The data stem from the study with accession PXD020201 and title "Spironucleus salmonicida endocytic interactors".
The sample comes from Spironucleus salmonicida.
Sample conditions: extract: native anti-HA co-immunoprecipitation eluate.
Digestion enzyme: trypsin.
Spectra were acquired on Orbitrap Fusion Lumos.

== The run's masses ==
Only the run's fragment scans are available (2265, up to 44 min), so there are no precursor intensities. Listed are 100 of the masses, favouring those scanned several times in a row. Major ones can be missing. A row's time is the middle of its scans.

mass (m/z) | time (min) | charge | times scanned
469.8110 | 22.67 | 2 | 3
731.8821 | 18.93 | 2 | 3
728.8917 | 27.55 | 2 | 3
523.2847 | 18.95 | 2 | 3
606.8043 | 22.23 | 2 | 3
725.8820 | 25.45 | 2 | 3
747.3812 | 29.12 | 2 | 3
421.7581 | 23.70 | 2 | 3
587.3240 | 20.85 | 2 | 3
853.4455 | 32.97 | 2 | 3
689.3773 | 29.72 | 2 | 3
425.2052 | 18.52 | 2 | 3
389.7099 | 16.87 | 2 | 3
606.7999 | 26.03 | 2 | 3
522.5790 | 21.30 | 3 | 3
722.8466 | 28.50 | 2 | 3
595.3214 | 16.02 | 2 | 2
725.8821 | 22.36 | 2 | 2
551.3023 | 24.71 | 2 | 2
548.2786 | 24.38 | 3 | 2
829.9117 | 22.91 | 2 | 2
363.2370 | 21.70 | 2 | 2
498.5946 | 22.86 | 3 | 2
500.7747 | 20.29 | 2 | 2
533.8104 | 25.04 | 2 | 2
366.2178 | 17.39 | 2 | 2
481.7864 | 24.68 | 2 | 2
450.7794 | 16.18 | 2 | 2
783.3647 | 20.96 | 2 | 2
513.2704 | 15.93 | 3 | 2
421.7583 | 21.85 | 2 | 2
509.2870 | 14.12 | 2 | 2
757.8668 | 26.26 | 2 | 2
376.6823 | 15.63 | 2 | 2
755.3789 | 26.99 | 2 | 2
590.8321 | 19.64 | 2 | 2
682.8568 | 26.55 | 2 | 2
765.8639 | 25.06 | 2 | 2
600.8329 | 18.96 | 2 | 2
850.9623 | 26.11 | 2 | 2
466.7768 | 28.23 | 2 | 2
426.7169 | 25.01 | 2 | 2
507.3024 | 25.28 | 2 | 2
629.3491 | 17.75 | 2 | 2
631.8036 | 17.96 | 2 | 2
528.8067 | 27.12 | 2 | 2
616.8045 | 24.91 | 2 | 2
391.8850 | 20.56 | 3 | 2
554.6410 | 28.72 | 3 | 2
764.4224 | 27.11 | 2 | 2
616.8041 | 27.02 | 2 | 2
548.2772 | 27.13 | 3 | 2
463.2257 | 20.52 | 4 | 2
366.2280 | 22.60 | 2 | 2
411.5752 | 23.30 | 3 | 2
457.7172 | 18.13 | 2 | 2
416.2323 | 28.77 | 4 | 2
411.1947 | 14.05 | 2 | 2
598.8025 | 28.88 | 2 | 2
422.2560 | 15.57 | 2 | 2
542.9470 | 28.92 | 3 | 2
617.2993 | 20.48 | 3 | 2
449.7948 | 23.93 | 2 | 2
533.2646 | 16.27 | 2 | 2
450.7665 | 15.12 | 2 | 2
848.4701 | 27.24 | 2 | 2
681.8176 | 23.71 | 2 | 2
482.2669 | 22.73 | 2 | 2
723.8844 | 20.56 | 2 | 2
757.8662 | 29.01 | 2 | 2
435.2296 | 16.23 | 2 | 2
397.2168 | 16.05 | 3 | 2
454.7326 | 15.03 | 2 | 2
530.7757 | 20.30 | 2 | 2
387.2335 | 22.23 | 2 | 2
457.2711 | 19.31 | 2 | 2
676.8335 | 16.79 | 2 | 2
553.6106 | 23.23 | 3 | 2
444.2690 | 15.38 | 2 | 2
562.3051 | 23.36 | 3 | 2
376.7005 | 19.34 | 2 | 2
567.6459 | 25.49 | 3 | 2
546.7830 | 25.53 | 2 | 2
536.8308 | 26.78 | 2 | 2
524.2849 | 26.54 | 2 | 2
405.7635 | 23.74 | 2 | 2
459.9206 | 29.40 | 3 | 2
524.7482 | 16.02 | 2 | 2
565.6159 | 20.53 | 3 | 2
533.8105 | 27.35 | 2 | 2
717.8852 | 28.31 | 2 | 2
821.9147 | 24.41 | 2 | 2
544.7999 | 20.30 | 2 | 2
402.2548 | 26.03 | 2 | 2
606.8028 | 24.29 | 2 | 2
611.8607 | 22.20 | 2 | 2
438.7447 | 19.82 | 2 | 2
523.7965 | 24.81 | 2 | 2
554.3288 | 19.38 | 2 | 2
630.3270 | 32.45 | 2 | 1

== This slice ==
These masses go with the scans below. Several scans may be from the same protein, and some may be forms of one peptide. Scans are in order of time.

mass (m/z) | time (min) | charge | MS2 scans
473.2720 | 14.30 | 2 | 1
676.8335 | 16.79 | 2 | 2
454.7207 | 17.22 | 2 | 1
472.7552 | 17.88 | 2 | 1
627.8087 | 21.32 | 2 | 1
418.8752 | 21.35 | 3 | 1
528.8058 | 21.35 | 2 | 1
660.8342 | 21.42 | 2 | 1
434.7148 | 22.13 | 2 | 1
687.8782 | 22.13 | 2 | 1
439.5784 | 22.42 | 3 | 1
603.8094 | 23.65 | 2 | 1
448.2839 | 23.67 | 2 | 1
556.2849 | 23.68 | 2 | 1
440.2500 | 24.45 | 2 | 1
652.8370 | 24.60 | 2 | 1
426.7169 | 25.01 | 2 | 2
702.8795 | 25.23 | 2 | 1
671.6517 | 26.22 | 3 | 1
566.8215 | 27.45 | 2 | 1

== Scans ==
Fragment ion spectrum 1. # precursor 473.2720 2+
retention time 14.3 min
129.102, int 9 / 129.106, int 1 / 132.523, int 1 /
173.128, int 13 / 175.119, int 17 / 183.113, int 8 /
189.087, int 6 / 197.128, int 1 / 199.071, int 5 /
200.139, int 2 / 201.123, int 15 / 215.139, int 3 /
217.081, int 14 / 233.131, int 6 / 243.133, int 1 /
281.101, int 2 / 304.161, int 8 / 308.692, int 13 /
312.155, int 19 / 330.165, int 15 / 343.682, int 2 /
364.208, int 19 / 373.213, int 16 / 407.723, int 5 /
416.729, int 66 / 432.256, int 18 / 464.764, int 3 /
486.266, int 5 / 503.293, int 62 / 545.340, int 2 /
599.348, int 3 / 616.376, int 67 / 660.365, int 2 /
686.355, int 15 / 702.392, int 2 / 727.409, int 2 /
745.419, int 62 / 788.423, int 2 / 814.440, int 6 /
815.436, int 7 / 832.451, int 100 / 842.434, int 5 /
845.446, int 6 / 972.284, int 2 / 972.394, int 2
Interpretation: ISEIAKER, firm, 99%
Protein: Uncharacterized protein (SS50377_17121, V6LF84)
Interpreted peaks: {"173.128": "a2", "175.119": "y1", "183.113": "b2-H2O", "189.087": "int. SE-CO", "199.071": "int. SE-H2O", "200.139": "int. AK", "201.123": "b2", "215.139": "int. EI-CO", "217.081": "int. SE", "243.133": "int. EI", "304.161": "y2", "308.692": "y5^2+", "312.155": "b3-H2O", "330.165": "b3", "364.208": "y6-H2O^2+", "373.213": "y6^2+", "407.723": "y7-H2O^2+", "416.729": "y7^2+", "432.256": "y3", "486.266": "y4-NH3", "503.293": "y4", "599.348": "y5-NH3", "616.376": "y5", "727.409": "y6-H2O", "745.419": "y6", "814.440": "y7-H2O", "832.451": "y7"}

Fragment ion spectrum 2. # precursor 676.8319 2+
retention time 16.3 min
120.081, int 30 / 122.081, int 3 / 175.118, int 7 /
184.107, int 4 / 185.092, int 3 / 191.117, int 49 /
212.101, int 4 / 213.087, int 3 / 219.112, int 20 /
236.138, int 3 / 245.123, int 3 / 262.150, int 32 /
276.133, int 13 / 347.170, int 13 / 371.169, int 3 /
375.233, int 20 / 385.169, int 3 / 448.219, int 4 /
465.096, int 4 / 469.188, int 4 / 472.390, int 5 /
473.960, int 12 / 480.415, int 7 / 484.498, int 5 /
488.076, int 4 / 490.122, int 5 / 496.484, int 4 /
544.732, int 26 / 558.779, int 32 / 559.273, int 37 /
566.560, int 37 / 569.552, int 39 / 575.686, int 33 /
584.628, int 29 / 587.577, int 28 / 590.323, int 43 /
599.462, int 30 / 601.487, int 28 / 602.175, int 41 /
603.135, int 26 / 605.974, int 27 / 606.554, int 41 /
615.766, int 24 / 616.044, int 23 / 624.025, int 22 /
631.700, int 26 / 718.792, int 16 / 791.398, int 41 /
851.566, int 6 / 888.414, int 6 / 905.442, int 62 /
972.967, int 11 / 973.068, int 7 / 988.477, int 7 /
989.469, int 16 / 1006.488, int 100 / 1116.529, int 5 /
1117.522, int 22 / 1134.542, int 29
Interpretation: AFQTNNSSQISR, firm, 99%
Protein: Uncharacterized protein (SS50377_17121, V6LF84)
Interpreted peaks: {"120.081": "immonium F", "175.118": "y1", "191.117": "a2", "219.112": "b2", "245.123": "y2-NH3", "262.150": "y2", "276.133": "int. FQ", "347.170": "b3", "375.233": "y3", "448.219": "b4", "590.323": "y5", "791.398": "y7", "888.414": "y8-NH3", "905.442": "y8", "988.477": "y9-H2O", "989.469": "y9-NH3", "1006.488": "y9", "1116.529": "y10-H2O", "1117.522": "y10-NH3", "1134.542": "y10"}

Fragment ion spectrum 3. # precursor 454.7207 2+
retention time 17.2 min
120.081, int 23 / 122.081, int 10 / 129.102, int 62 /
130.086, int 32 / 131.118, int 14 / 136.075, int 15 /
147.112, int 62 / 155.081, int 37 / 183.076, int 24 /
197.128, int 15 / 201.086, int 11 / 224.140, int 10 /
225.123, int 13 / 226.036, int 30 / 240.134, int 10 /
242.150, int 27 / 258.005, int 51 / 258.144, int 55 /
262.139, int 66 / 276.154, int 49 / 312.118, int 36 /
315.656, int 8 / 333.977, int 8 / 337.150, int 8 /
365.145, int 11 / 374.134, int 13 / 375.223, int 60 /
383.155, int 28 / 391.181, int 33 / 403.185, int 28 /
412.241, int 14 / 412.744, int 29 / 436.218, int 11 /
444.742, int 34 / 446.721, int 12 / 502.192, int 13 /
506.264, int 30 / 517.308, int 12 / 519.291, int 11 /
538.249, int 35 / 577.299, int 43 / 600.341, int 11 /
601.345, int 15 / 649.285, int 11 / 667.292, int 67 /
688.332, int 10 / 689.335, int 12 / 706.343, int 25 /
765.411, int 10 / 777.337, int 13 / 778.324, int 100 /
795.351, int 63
Interpretation: IQEFDEK, firm, 99%
Protein: Uncharacterized protein (SS50377_17121, V6LF84)
Interpreted peaks: {"120.081": "immonium F", "129.102": "y1-H2O", "130.086": "y1-NH3", "147.112": "y1", "224.140": "b2-H2O", "225.123": "b2-NH3", "242.150": "b2", "258.144": "y2-H2O", "276.154": "y2", "391.181": "y3", "538.249": "y4", "649.285": "y5-H2O", "667.292": "y5", "777.337": "y6-H2O", "778.324": "y6-NH3", "795.351": "y6"}

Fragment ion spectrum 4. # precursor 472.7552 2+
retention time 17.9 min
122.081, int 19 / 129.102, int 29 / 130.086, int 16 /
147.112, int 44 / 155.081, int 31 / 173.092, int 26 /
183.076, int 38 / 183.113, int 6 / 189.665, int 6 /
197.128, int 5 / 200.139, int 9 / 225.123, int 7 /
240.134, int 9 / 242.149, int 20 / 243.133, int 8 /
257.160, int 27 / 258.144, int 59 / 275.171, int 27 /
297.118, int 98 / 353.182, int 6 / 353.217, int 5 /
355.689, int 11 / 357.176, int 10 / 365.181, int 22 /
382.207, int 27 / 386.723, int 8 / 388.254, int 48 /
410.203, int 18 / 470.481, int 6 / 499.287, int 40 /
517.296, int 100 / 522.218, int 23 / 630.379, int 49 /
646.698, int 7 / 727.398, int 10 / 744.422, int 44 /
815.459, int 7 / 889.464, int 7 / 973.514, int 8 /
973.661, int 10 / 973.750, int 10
Interpretation: EANLEIQK, firm, 99%
Protein: Uncharacterized protein (SS50377_17121, V6LF84)
Interpreted peaks: {"129.102": "y1-H2O", "130.086": "y1-NH3", "147.112": "y1", "173.092": "a2", "183.076": "b2-H2O", "225.123": "int. LE-H2O", "242.149": "int. IQ", "243.133": "int. LE", "257.160": "y2-H2O", "258.144": "y2-NH3", "275.171": "y2", "297.118": "b3-H2O", "357.176": "int. NLE", "388.254": "y3", "410.203": "b4-H2O", "499.287": "y4-H2O", "517.296": "y4", "630.379": "y5", "727.398": "y6-NH3", "744.422": "y6", "815.459": "y7"}

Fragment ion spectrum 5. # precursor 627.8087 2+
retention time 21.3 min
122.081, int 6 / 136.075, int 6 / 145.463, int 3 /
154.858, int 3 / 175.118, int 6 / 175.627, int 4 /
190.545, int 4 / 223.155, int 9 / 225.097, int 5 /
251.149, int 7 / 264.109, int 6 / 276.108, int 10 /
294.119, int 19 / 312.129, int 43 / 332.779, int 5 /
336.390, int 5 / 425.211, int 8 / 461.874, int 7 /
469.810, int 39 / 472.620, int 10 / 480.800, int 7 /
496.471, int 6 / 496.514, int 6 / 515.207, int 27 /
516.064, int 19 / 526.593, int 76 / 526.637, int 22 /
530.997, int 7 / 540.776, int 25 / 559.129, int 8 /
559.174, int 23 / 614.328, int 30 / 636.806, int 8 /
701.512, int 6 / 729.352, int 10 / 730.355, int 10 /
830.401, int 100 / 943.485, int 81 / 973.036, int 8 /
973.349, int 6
Interpretation: SSHITDYYIR, firm, 99%
Protein: Uncharacterized protein (SS50377_17121, V6LF84)
Interpreted peaks: {"136.075": "immonium Y", "175.118": "y1", "223.155": "int. HI-CO", "225.097": "int. SH", "251.149": "int. HI", "294.119": "b3-H2O", "312.129": "b3", "425.211": "b4", "540.776": "y8^2+", "614.328": "y4", "729.352": "y5", "830.401": "y6", "943.485": "y7"}

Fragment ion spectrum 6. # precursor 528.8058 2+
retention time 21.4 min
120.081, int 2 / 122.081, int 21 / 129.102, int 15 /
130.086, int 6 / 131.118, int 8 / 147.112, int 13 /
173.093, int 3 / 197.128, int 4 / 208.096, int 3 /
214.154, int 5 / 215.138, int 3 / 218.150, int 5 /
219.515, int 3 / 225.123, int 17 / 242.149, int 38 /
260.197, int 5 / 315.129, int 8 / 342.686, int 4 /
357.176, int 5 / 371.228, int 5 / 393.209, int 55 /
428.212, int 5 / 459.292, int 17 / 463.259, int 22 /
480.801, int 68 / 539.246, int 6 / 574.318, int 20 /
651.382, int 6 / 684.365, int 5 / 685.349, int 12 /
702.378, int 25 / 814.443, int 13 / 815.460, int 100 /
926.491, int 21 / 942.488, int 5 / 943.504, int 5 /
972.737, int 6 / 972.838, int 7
Interpretation: IQLQDAQIK, firm, 99%
Protein: Uncharacterized protein (SS50377_17121, V6LF84)
Interpreted peaks: {"129.102": "y1-H2O", "130.086": "y1-NH3", "147.112": "y1", "214.154": "a2", "225.123": "b2-NH3", "242.149": "b2", "260.197": "y2", "315.129": "int. QDA", "342.686": "y6-H2O^2+", "357.176": "int. LQD", "371.228": "y3-NH3", "428.212": "int. LQDA", "459.292": "y4", "463.259": "y8-H2O^2+", "574.318": "y5", "684.365": "y6-H2O", "685.349": "y6-NH3", "702.378": "y6", "815.460": "y7", "926.491": "y8-NH3"}

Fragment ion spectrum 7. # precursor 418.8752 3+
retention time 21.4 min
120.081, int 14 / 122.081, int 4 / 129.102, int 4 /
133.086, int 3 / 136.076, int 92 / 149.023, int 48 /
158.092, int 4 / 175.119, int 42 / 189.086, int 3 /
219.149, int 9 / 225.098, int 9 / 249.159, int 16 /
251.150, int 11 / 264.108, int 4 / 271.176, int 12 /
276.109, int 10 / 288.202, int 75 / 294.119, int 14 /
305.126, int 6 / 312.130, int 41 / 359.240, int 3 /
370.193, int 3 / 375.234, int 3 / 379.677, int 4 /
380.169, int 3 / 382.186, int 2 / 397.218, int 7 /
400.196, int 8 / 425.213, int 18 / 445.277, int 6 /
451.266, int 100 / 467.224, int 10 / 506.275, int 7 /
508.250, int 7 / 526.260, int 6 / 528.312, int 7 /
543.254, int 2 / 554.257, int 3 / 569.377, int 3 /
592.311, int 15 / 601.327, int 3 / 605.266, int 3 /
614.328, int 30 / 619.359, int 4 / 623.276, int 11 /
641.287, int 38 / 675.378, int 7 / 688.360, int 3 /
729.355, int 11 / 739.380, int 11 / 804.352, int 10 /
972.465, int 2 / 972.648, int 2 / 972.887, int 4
The same neutral mass as scan 5, at another charge and at about the same time. The peaks in common include that scan's b3, b4, y1, y4 and y5.
Interpretation: SSHITDYYIR, firm, 99%
Protein: Uncharacterized protein (SS50377_17121, V6LF84)
Interpreted peaks: {"136.076": "immonium Y", "158.092": "y1-NH3", "175.119": "y1", "225.098": "int. SH", "251.150": "int. HI", "271.176": "y2-NH3", "288.202": "y2", "294.119": "b3-H2O", "312.130": "b3", "397.218": "a4", "425.213": "b4", "451.266": "y3", "467.224": "int. HITD", "508.250": "b5-H2O", "526.260": "b5", "614.328": "y4", "623.276": "b6-H2O", "641.287": "b6", "729.355": "y5", "804.352": "b7"}

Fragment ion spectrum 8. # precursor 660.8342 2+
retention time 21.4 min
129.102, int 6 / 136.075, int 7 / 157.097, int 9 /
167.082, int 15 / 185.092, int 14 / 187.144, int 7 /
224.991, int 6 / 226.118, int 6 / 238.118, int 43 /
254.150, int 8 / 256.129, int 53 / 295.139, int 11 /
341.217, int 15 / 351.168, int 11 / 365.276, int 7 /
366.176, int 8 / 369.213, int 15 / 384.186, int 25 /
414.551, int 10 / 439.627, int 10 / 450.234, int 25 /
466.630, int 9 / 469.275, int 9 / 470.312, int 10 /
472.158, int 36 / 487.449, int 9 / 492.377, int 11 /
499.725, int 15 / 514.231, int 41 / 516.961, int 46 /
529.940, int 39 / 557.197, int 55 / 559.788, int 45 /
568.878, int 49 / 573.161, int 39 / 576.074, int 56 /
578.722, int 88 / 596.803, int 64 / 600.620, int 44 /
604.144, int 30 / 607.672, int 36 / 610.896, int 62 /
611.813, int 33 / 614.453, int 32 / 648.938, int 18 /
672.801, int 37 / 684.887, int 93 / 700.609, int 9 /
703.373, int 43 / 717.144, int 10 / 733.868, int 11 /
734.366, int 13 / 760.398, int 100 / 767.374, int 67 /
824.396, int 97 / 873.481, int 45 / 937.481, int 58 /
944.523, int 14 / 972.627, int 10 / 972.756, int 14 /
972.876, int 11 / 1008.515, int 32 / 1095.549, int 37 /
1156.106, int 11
Interpretation: GAPSALGPGVYGM[Oxidation]K, firm, 99%
Protein: Uncharacterized protein (SS50377_17121, V6LF84)
Interpreted peaks: {"129.102": "y1-H2O", "136.075": "immonium Y", "226.118": "b3", "238.118": "int. APS-H2O", "254.150": "int. PGV", "256.129": "int. APS", "295.139": "b4-H2O", "351.168": "y3", "366.176": "b5-H2O", "369.213": "int. PSAL", "384.186": "b5", "450.234": "y4-CH4SO", "514.231": "y4", "596.803": "y12^2+", "703.373": "y7-CH4SO", "760.398": "y8-CH4SO", "767.374": "y7", "824.396": "y8", "873.481": "y9-CH4SO", "937.481": "y9", "944.523": "y10-CH4SO", "1008.515": "y10", "1095.549": "y11"}

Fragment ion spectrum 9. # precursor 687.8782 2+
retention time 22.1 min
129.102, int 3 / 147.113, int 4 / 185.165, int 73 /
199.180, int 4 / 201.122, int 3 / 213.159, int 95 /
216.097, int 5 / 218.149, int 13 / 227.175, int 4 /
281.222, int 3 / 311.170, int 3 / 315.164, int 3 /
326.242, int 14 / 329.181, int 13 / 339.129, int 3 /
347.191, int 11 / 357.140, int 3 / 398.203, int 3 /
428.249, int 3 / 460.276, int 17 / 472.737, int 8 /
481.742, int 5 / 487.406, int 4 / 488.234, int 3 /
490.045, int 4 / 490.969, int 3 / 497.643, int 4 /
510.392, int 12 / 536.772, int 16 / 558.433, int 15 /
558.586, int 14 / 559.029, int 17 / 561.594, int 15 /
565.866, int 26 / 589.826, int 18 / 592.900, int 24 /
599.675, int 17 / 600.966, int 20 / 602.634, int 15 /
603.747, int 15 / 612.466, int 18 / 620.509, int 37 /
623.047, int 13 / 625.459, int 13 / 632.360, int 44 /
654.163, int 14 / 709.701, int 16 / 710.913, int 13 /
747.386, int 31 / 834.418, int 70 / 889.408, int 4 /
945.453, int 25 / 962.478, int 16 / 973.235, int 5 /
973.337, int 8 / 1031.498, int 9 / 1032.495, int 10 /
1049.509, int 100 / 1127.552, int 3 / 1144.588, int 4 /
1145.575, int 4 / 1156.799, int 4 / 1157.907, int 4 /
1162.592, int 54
Interpretation: VLLSQSGTEIEAK, firm, 99%
Protein: Uncharacterized protein (SS50377_17121, V6LF84)
Interpreted peaks: {"129.102": "y1-H2O", "147.113": "y1", "185.165": "a2", "199.180": "int. LL-CO", "201.122": "y2-NH3", "213.159": "b2", "216.097": "int. SQ", "218.149": "y2", "227.175": "int. LL", "326.242": "b3", "329.181": "y3-H2O", "347.191": "y3", "460.276": "y4", "472.737": "y9-H2O^2+", "481.742": "y9^2+", "747.386": "y7", "834.418": "y8", "945.453": "y9-NH3", "962.478": "y9", "1031.498": "y10-H2O", "1032.495": "y10-H2O iso1", "1049.509": "y10", "1144.588": "y11-H2O", "1145.575": "y11-NH3", "1162.592": "y11"}

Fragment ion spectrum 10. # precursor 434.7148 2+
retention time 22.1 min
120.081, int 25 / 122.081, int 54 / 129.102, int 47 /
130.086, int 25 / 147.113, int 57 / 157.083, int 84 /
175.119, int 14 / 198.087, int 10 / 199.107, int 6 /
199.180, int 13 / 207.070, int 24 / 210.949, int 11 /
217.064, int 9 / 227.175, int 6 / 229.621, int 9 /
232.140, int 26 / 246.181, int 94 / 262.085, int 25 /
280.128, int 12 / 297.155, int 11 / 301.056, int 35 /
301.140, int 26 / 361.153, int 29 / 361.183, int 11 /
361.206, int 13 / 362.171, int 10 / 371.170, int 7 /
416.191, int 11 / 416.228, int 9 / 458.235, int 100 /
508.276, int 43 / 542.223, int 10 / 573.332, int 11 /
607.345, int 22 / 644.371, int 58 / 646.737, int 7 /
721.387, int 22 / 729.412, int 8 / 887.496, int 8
Interpretation: M[Oxidation]NVFDVK, firm, 99%
Protein: Uncharacterized protein (SS50377_17121, V6LF84)
Interpreted peaks: {"120.081": "immonium F", "129.102": "y1-H2O", "130.086": "y1-NH3", "147.113": "y1", "198.087": "b2-CH4SO", "246.181": "y2", "262.085": "b2", "297.155": "b3-CH4SO", "361.153": "b3", "361.206": "y3", "362.171": "int. VFD", "508.276": "y4", "607.345": "y5", "721.387": "y6"}

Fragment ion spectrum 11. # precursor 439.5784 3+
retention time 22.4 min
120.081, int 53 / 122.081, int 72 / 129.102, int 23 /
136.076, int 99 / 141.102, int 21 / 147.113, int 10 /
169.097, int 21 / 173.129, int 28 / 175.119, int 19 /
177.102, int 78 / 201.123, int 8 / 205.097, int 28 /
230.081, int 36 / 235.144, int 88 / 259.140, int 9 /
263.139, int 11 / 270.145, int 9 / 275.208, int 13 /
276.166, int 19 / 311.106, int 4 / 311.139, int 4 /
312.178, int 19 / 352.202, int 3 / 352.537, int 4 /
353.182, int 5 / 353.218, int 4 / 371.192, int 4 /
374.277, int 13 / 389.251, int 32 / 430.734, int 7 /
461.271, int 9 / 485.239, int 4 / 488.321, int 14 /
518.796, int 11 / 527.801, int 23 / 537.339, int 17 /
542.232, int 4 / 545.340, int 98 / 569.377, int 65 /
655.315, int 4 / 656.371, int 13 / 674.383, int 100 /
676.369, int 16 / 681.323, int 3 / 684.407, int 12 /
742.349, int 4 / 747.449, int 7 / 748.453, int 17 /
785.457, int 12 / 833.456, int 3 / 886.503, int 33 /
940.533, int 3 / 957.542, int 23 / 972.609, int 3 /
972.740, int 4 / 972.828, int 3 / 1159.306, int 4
Interpretation: YVPATTFYVKK, firm, 99%
Protein: Uncharacterized protein (SS50377_17121, V6LF84)
Interpreted peaks: {"120.081": "immonium F", "129.102": "y1-H2O", "136.076": "immonium Y", "147.113": "y1", "235.144": "a2", "263.139": "b2", "270.145": "int. PAT", "275.208": "y2", "352.202": "y9^3+", "371.192": "int. PATT", "374.277": "y3", "518.796": "y9-H2O^2+", "527.801": "y9^2+", "537.339": "y4", "681.323": "int. PATTFY", "684.407": "y5", "785.457": "y6", "886.503": "y7", "957.542": "y8"}

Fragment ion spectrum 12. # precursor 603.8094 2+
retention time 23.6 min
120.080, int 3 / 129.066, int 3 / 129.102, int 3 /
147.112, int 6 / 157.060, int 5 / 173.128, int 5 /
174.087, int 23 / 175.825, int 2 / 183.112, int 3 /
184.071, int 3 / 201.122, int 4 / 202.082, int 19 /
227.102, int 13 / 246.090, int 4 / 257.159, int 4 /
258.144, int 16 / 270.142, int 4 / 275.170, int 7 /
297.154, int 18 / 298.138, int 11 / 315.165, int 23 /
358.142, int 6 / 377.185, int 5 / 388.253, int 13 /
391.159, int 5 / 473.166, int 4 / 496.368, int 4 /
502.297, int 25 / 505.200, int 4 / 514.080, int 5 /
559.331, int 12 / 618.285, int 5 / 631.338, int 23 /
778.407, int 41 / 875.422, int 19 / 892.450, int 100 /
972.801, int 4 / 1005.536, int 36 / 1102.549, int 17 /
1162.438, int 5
Interpretation: NSLNFENLQK, firm, 99%
Protein: Uncharacterized protein (SS50377_17121, V6LF84)
Interpreted peaks: {"120.080": "immonium F", "129.102": "y1-H2O", "147.112": "y1", "173.128": "int. SL-CO", "174.087": "a2", "183.112": "int. SL-H2O", "184.071": "b2-H2O", "201.122": "int. SL", "202.082": "b2", "257.159": "y2-H2O", "258.144": "y2-NH3", "275.170": "y2", "297.154": "b3-H2O", "298.138": "b3-NH3", "315.165": "b3", "388.253": "y3", "391.159": "int. NFE", "502.297": "y4", "505.200": "int. NFEN", "631.338": "y5", "778.407": "y6", "875.422": "y7-NH3", "892.450": "y7", "1005.536": "y8"}

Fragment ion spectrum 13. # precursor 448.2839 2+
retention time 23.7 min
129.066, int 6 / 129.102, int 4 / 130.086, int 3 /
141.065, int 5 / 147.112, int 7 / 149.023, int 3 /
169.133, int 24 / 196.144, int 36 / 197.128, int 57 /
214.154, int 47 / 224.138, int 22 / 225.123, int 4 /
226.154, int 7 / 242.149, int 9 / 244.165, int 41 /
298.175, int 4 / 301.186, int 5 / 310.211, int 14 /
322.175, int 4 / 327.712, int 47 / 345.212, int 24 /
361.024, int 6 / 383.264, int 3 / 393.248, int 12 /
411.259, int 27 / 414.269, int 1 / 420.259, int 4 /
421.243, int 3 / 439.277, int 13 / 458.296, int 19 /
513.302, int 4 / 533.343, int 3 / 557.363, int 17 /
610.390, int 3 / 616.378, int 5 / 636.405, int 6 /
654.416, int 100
Interpretation: QLPVITPK, firm, 99%
Protein: Uncharacterized protein (SS50377_17121, V6LF84)
Interpreted peaks: {"129.102": "y1-H2O", "130.086": "y1-NH3", "147.112": "y1", "169.133": "int. PV-CO", "197.128": "int. PV", "214.154": "a2", "224.138": "b2-H2O", "225.123": "b2-NH3", "226.154": "y2-H2O", "242.149": "b2", "244.165": "y2", "310.211": "int. LPV", "322.175": "b3-NH3", "327.712": "y6^2+", "345.212": "y3", "411.259": "int. PVIT", "420.259": "b4-H2O", "421.243": "b4-NH3", "439.277": "prec-H2O^2+", "458.296": "y4", "533.343": "b5-H2O", "557.363": "y5", "636.405": "y6-H2O", "654.416": "y6"}

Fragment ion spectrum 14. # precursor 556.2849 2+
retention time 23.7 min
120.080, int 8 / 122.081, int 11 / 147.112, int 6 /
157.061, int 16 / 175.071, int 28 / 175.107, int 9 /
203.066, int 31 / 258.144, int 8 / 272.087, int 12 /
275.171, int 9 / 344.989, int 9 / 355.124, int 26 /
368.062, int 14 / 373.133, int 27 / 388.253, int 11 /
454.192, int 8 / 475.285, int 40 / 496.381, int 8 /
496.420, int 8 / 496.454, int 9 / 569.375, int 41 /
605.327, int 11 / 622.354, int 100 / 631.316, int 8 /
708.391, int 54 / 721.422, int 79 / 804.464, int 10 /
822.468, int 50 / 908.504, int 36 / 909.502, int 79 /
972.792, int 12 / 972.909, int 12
Interpretation: SDSTVFSLQK, firm, 99%
Protein: Uncharacterized protein (SS50377_17121, V6LF84)
Interpreted peaks: {"120.080": "immonium F", "147.112": "y1", "175.071": "a2", "203.066": "b2", "258.144": "y2-NH3", "272.087": "b3-H2O", "275.171": "y2", "373.133": "b4-H2O", "388.253": "y3", "475.285": "y4", "605.327": "y5-NH3", "622.354": "y5", "721.422": "y6", "804.464": "y7-H2O", "822.468": "y7", "909.502": "y8"}

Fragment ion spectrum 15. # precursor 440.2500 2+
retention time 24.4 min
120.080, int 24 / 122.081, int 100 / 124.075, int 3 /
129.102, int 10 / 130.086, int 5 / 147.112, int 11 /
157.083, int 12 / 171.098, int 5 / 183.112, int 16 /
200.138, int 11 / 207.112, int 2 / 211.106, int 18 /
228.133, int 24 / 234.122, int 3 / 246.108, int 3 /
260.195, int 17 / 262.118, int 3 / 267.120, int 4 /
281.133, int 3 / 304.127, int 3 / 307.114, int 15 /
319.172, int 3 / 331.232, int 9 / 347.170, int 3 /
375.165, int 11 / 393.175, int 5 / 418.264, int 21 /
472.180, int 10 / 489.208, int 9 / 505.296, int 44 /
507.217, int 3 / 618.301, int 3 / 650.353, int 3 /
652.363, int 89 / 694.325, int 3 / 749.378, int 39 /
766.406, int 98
Interpretation: INFSSALK, firm, 99%
Protein: Uncharacterized protein (SS50377_17121, V6LF84)
Interpreted peaks: {"120.080": "immonium F", "129.102": "y1-H2O", "130.086": "y1-NH3", "147.112": "y1", "200.138": "a2", "211.106": "b2-NH3", "228.133": "b2", "234.122": "int. NF-CO", "246.108": "int. SSA", "260.195": "y2", "262.118": "int. NF", "331.232": "y3", "393.175": "int. FSSA", "418.264": "y4", "505.296": "y5", "652.363": "y6", "749.378": "y7-NH3", "766.406": "y7"}

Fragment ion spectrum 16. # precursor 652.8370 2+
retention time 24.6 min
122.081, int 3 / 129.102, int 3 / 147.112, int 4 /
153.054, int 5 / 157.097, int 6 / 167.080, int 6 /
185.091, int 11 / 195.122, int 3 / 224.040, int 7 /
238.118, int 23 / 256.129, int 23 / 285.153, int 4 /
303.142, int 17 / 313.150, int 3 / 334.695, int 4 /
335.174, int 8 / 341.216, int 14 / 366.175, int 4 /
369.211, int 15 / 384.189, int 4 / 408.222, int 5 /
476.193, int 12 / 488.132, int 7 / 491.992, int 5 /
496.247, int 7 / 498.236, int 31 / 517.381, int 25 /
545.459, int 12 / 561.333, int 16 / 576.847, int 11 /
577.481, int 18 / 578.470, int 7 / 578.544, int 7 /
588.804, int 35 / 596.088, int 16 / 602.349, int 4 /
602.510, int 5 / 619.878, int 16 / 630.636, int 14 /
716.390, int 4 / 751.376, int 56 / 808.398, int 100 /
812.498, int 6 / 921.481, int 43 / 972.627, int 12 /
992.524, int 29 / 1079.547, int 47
Against scan 8, the neutral mass is about 15.99 Da lighter. Recurring here: scan 8's b5. Moved by the same mass: that scan's y3 to 335.174, y4 to 498.236, y7 to 751.376, y8 to 808.398, y9 to 921.481.
Interpretation: GAPSALGPGVYGMK, firm, 99%
Protein: Uncharacterized protein (SS50377_17121, V6LF84)
Interpreted peaks: {"129.102": "y1-H2O", "147.112": "y1", "157.097": "int. GV", "167.080": "int. PS-H2O", "185.091": "int. PS", "238.118": "int. APS-H2O", "256.129": "int. APS", "285.153": "a4", "313.150": "b4", "335.174": "y3", "366.175": "b5-H2O", "369.211": "int. PSAL", "384.189": "b5", "498.236": "y4", "588.804": "y12^2+", "751.376": "y7", "808.398": "y8", "921.481": "y9", "992.524": "y10", "1079.547": "y11"}

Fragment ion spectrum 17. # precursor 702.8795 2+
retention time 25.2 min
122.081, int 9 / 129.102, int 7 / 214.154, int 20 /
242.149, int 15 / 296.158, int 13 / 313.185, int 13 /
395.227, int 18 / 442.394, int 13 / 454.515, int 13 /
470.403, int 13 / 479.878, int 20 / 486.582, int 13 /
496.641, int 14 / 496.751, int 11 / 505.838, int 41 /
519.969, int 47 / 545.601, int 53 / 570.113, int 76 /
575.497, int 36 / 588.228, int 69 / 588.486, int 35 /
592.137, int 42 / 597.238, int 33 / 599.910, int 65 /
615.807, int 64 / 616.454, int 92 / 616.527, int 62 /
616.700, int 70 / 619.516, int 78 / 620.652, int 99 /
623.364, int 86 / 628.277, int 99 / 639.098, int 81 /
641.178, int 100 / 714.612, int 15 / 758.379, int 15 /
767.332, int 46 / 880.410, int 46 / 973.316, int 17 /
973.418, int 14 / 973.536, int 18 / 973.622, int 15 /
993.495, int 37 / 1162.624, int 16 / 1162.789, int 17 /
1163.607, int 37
Interpretation: QIAVLLTM[Oxidation]SNNGK, good, 90%
Protein: Uncharacterized protein (SS50377_17121, V6LF84)
Interpreted peaks: {"129.102": "y1-H2O", "214.154": "a2", "242.149": "b2", "296.158": "b3-NH3", "313.185": "b3", "395.227": "b4-NH3", "767.332": "y7", "880.410": "y8", "973.536": "b9", "993.495": "y9", "1163.607": "y11"}

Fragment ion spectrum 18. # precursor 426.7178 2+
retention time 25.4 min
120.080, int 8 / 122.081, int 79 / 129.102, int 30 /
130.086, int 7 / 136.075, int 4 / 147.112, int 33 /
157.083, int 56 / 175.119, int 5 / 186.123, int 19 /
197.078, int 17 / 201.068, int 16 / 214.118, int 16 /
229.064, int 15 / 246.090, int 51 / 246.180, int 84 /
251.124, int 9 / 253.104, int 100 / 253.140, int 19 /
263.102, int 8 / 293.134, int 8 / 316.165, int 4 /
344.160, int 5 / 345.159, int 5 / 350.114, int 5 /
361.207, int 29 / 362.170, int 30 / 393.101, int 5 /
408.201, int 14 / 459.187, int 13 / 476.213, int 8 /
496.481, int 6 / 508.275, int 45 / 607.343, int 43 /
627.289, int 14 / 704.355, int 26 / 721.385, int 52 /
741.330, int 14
Against scan 10, this peptide measures about 15.99 Da lighter. Recurring here: that scan's y1, y2, y3, y4, y5 and y6. Shifted by that mass: that scan's b2 to 246.090, b3 to 345.159.
Interpretation: MNVFDVK, firm, 99%
Protein: Uncharacterized protein (SS50377_17121, V6LF84)
Interpreted peaks: {"120.080": "immonium F", "129.102": "y1-H2O", "130.086": "y1-NH3", "147.112": "y1", "186.123": "int. NV-CO", "214.118": "int. NV", "229.064": "b2-NH3", "246.090": "b2", "246.180": "y2", "263.102": "int. FD", "345.159": "b3", "361.207": "y3", "362.170": "int. VFD", "476.213": "int. NVFD", "508.275": "y4", "607.343": "y5", "704.355": "y6-NH3", "721.385": "y6"}

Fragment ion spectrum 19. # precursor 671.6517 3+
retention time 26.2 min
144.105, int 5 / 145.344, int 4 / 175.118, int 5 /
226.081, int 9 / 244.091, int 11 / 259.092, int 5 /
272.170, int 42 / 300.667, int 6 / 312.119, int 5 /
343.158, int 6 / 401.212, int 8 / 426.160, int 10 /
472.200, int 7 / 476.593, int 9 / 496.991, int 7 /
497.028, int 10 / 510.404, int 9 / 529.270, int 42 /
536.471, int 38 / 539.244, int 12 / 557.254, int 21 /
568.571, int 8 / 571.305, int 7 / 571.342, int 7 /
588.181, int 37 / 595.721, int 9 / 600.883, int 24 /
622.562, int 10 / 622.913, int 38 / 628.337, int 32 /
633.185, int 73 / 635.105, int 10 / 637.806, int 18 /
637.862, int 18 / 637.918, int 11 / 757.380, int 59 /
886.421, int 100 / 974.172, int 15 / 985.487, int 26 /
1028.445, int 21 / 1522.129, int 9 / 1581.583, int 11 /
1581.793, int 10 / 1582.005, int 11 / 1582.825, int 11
Interpretation: EAENIVENEVEEVQEPR, firm, 99%
Protein: Uncharacterized protein (SS50377_17121, V6LF84)
Interpreted peaks: {"175.118": "y1", "226.081": "int. EN-H2O", "244.091": "int. EN", "259.092": "int. EE", "272.170": "y2", "312.119": "b3-H2O", "343.158": "int. VEN", "401.212": "y3", "426.160": "b4-H2O", "472.200": "int. VENE", "529.270": "y4", "539.244": "b5-H2O", "557.254": "b5", "628.337": "y5", "757.380": "y6", "886.421": "y7", "985.487": "y8", "1028.445": "b9"}

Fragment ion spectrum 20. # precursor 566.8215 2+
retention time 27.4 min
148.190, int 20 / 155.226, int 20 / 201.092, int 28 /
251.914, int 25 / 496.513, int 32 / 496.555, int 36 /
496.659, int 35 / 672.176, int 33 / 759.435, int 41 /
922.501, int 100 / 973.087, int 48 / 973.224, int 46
Interpretation: IPYLTLQER, fair, 80% or something else, speculative, 20%
Protein: Uncharacterized protein (SS50377_17121, V6LF84), if the peptide is right
Interpreted peaks: {"759.435": "y6", "922.501": "y7"}

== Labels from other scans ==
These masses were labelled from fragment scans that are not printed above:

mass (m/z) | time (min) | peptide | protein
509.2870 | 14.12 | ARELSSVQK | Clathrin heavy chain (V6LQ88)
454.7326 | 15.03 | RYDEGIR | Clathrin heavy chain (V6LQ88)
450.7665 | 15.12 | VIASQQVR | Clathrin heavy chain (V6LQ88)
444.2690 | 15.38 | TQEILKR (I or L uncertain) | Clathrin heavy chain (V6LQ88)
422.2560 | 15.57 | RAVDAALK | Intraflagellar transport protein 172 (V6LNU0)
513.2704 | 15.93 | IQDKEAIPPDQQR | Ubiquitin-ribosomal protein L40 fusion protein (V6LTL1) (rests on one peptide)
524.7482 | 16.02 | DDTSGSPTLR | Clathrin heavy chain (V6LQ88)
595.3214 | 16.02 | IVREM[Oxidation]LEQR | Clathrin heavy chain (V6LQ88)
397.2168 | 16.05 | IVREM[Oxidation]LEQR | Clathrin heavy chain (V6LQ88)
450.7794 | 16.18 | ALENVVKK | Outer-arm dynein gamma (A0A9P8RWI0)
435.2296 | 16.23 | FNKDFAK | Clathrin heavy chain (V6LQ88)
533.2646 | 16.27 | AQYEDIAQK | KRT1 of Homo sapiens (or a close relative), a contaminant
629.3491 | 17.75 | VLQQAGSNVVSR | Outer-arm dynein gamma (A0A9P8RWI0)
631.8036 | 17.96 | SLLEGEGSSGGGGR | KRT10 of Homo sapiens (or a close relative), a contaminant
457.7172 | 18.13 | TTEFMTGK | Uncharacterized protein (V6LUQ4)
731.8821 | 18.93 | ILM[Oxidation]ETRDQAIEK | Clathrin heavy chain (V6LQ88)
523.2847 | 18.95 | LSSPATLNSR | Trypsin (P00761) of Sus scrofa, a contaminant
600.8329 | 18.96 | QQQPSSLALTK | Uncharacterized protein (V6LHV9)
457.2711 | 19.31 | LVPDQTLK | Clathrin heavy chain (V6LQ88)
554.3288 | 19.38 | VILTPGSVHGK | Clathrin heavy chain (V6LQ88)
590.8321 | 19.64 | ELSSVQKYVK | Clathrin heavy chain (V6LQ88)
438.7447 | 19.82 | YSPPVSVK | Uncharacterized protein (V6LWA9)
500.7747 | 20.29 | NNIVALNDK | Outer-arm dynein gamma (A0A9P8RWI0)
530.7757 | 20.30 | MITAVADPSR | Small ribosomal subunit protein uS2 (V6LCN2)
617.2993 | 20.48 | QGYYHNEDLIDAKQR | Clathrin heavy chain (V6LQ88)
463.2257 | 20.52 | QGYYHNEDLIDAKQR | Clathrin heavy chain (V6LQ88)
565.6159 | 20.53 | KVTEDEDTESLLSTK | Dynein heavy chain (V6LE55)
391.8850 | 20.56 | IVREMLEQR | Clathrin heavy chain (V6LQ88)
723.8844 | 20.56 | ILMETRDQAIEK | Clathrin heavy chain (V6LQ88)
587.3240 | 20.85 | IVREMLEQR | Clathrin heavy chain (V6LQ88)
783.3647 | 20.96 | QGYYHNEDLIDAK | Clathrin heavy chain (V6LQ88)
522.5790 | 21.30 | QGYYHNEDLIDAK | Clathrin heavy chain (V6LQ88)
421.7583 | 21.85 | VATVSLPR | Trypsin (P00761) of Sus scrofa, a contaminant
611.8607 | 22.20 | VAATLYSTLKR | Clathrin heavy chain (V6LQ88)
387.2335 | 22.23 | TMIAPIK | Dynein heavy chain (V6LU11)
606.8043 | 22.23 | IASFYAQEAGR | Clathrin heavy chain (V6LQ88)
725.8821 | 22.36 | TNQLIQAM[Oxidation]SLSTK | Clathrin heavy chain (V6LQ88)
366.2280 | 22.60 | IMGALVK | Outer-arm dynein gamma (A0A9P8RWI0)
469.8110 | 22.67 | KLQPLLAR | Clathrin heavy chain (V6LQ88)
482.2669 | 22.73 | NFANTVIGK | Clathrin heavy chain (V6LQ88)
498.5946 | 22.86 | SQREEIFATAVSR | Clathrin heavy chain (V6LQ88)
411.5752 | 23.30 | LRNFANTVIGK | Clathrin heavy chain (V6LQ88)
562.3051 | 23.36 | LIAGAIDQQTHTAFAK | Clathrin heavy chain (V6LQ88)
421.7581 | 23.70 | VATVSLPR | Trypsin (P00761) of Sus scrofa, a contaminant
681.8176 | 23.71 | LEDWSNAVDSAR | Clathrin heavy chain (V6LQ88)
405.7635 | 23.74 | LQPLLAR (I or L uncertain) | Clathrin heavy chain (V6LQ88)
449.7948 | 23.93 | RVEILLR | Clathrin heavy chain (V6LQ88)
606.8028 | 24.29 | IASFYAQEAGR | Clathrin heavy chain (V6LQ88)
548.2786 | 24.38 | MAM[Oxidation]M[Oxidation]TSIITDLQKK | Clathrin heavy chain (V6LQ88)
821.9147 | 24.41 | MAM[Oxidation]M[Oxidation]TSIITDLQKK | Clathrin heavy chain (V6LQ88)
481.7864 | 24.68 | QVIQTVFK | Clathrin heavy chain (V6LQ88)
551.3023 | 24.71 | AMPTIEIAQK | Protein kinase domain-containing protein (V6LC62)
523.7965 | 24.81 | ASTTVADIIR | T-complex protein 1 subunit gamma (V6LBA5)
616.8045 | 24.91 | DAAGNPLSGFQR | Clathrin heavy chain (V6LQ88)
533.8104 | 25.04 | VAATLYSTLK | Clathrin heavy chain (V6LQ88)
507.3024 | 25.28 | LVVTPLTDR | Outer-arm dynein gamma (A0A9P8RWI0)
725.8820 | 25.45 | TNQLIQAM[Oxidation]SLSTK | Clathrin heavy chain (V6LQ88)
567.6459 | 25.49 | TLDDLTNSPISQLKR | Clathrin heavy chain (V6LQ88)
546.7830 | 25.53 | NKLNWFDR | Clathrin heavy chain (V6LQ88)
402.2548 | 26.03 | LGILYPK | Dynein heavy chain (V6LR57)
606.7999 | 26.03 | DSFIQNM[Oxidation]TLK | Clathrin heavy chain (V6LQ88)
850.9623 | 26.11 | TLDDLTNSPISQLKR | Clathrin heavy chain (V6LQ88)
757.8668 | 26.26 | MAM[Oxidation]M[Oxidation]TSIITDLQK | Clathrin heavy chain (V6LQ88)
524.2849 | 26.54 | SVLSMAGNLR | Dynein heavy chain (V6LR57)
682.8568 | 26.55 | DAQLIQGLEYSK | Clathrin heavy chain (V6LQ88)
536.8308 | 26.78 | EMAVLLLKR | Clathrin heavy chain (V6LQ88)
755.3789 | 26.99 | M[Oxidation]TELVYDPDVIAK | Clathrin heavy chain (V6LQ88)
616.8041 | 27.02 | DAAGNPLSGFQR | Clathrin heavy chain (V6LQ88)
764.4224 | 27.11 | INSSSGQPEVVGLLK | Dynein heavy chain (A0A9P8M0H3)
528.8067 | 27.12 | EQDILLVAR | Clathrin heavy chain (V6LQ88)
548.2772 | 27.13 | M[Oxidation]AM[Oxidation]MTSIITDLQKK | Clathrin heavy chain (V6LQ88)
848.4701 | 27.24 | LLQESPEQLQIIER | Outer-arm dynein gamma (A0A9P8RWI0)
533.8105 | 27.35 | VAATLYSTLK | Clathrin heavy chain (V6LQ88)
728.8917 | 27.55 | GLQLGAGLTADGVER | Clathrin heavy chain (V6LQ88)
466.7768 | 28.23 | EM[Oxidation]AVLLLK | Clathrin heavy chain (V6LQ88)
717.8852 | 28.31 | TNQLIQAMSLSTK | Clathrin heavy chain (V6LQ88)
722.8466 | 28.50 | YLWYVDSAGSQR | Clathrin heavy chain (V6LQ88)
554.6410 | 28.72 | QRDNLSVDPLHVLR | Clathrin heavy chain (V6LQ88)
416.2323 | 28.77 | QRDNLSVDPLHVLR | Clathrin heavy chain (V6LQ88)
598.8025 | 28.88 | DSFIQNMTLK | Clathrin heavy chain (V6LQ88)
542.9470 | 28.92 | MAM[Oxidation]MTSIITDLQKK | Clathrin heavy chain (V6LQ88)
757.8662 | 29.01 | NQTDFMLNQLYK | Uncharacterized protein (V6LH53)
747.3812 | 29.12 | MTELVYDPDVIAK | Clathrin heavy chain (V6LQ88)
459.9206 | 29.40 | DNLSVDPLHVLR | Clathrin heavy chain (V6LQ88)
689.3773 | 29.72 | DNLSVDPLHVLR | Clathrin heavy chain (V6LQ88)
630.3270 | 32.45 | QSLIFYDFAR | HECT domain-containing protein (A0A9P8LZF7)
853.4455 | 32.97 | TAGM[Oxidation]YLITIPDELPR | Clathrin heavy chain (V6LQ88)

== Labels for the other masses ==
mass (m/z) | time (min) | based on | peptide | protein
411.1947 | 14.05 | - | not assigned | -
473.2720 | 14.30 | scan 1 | ISEIAKER | Uncharacterized protein (V6LF84)
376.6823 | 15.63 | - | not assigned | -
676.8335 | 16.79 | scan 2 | AFQTNNSSQISR | Uncharacterized protein (V6LF84)
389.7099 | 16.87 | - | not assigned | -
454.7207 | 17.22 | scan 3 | IQEFDEK | Uncharacterized protein (V6LF84)
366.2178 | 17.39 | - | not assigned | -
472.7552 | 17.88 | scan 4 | EANLEIQK | Uncharacterized protein (V6LF84)
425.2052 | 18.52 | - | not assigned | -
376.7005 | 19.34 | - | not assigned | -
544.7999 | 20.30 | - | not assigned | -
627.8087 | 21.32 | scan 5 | SSHITDYYIR | Uncharacterized protein (V6LF84)
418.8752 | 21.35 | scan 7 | SSHITDYYIR | Uncharacterized protein (V6LF84)
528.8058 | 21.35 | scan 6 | IQLQDAQIK | Uncharacterized protein (V6LF84)
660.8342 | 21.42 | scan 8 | GAPSALGPGVYGM[Oxidation]K | Uncharacterized protein (V6LF84)
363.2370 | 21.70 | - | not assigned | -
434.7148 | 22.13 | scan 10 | M[Oxidation]NVFDVK | Uncharacterized protein (V6LF84)
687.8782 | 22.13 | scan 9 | VLLSQSGTEIEAK | Uncharacterized protein (V6LF84)
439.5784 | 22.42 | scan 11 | YVPATTFYVKK | Uncharacterized protein (V6LF84)
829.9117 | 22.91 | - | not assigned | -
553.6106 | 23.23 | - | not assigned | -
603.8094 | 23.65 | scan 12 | NSLNFENLQK | Uncharacterized protein (V6LF84)
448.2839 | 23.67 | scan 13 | QLPVITPK | Uncharacterized protein (V6LF84)
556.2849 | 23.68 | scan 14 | SDSTVFSLQK | Uncharacterized protein (V6LF84)
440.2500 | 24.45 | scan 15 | INFSSALK | Uncharacterized protein (V6LF84)
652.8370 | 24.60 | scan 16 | GAPSALGPGVYGMK | Uncharacterized protein (V6LF84)
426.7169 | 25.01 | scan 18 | MNVFDVK | Uncharacterized protein (V6LF84)
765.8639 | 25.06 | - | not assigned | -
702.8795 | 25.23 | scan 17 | QIAVLLTM[Oxidation]SNNGK | Uncharacterized protein (V6LF84)
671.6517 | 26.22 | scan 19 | EAENIVENEVEEVQEPR | Uncharacterized protein (V6LF84)
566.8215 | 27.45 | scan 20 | IPYLTLQER (uncertain) | Uncharacterized protein (V6LF84), if the peptide is right

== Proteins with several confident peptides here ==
- Scans 1, 2, 3, 4, 5, 6, 7, 8, 9, 10, 11, 12, 13, 14, 15, 16, 17, 18 and 19: 16 peptides of Uncharacterized protein (SS50377_17121, V6LF84). These scans cover residues 126-135, 255-261, 478-487, 575-586, 619-631, 679-686, 702-708, 882-890, 1063-1073, 1089-1106, 1166-1173, 1328-1335, 1539-1551, 1650-1663 and 1763-1779 of its 1873 residues. Scan 20 may belong here too.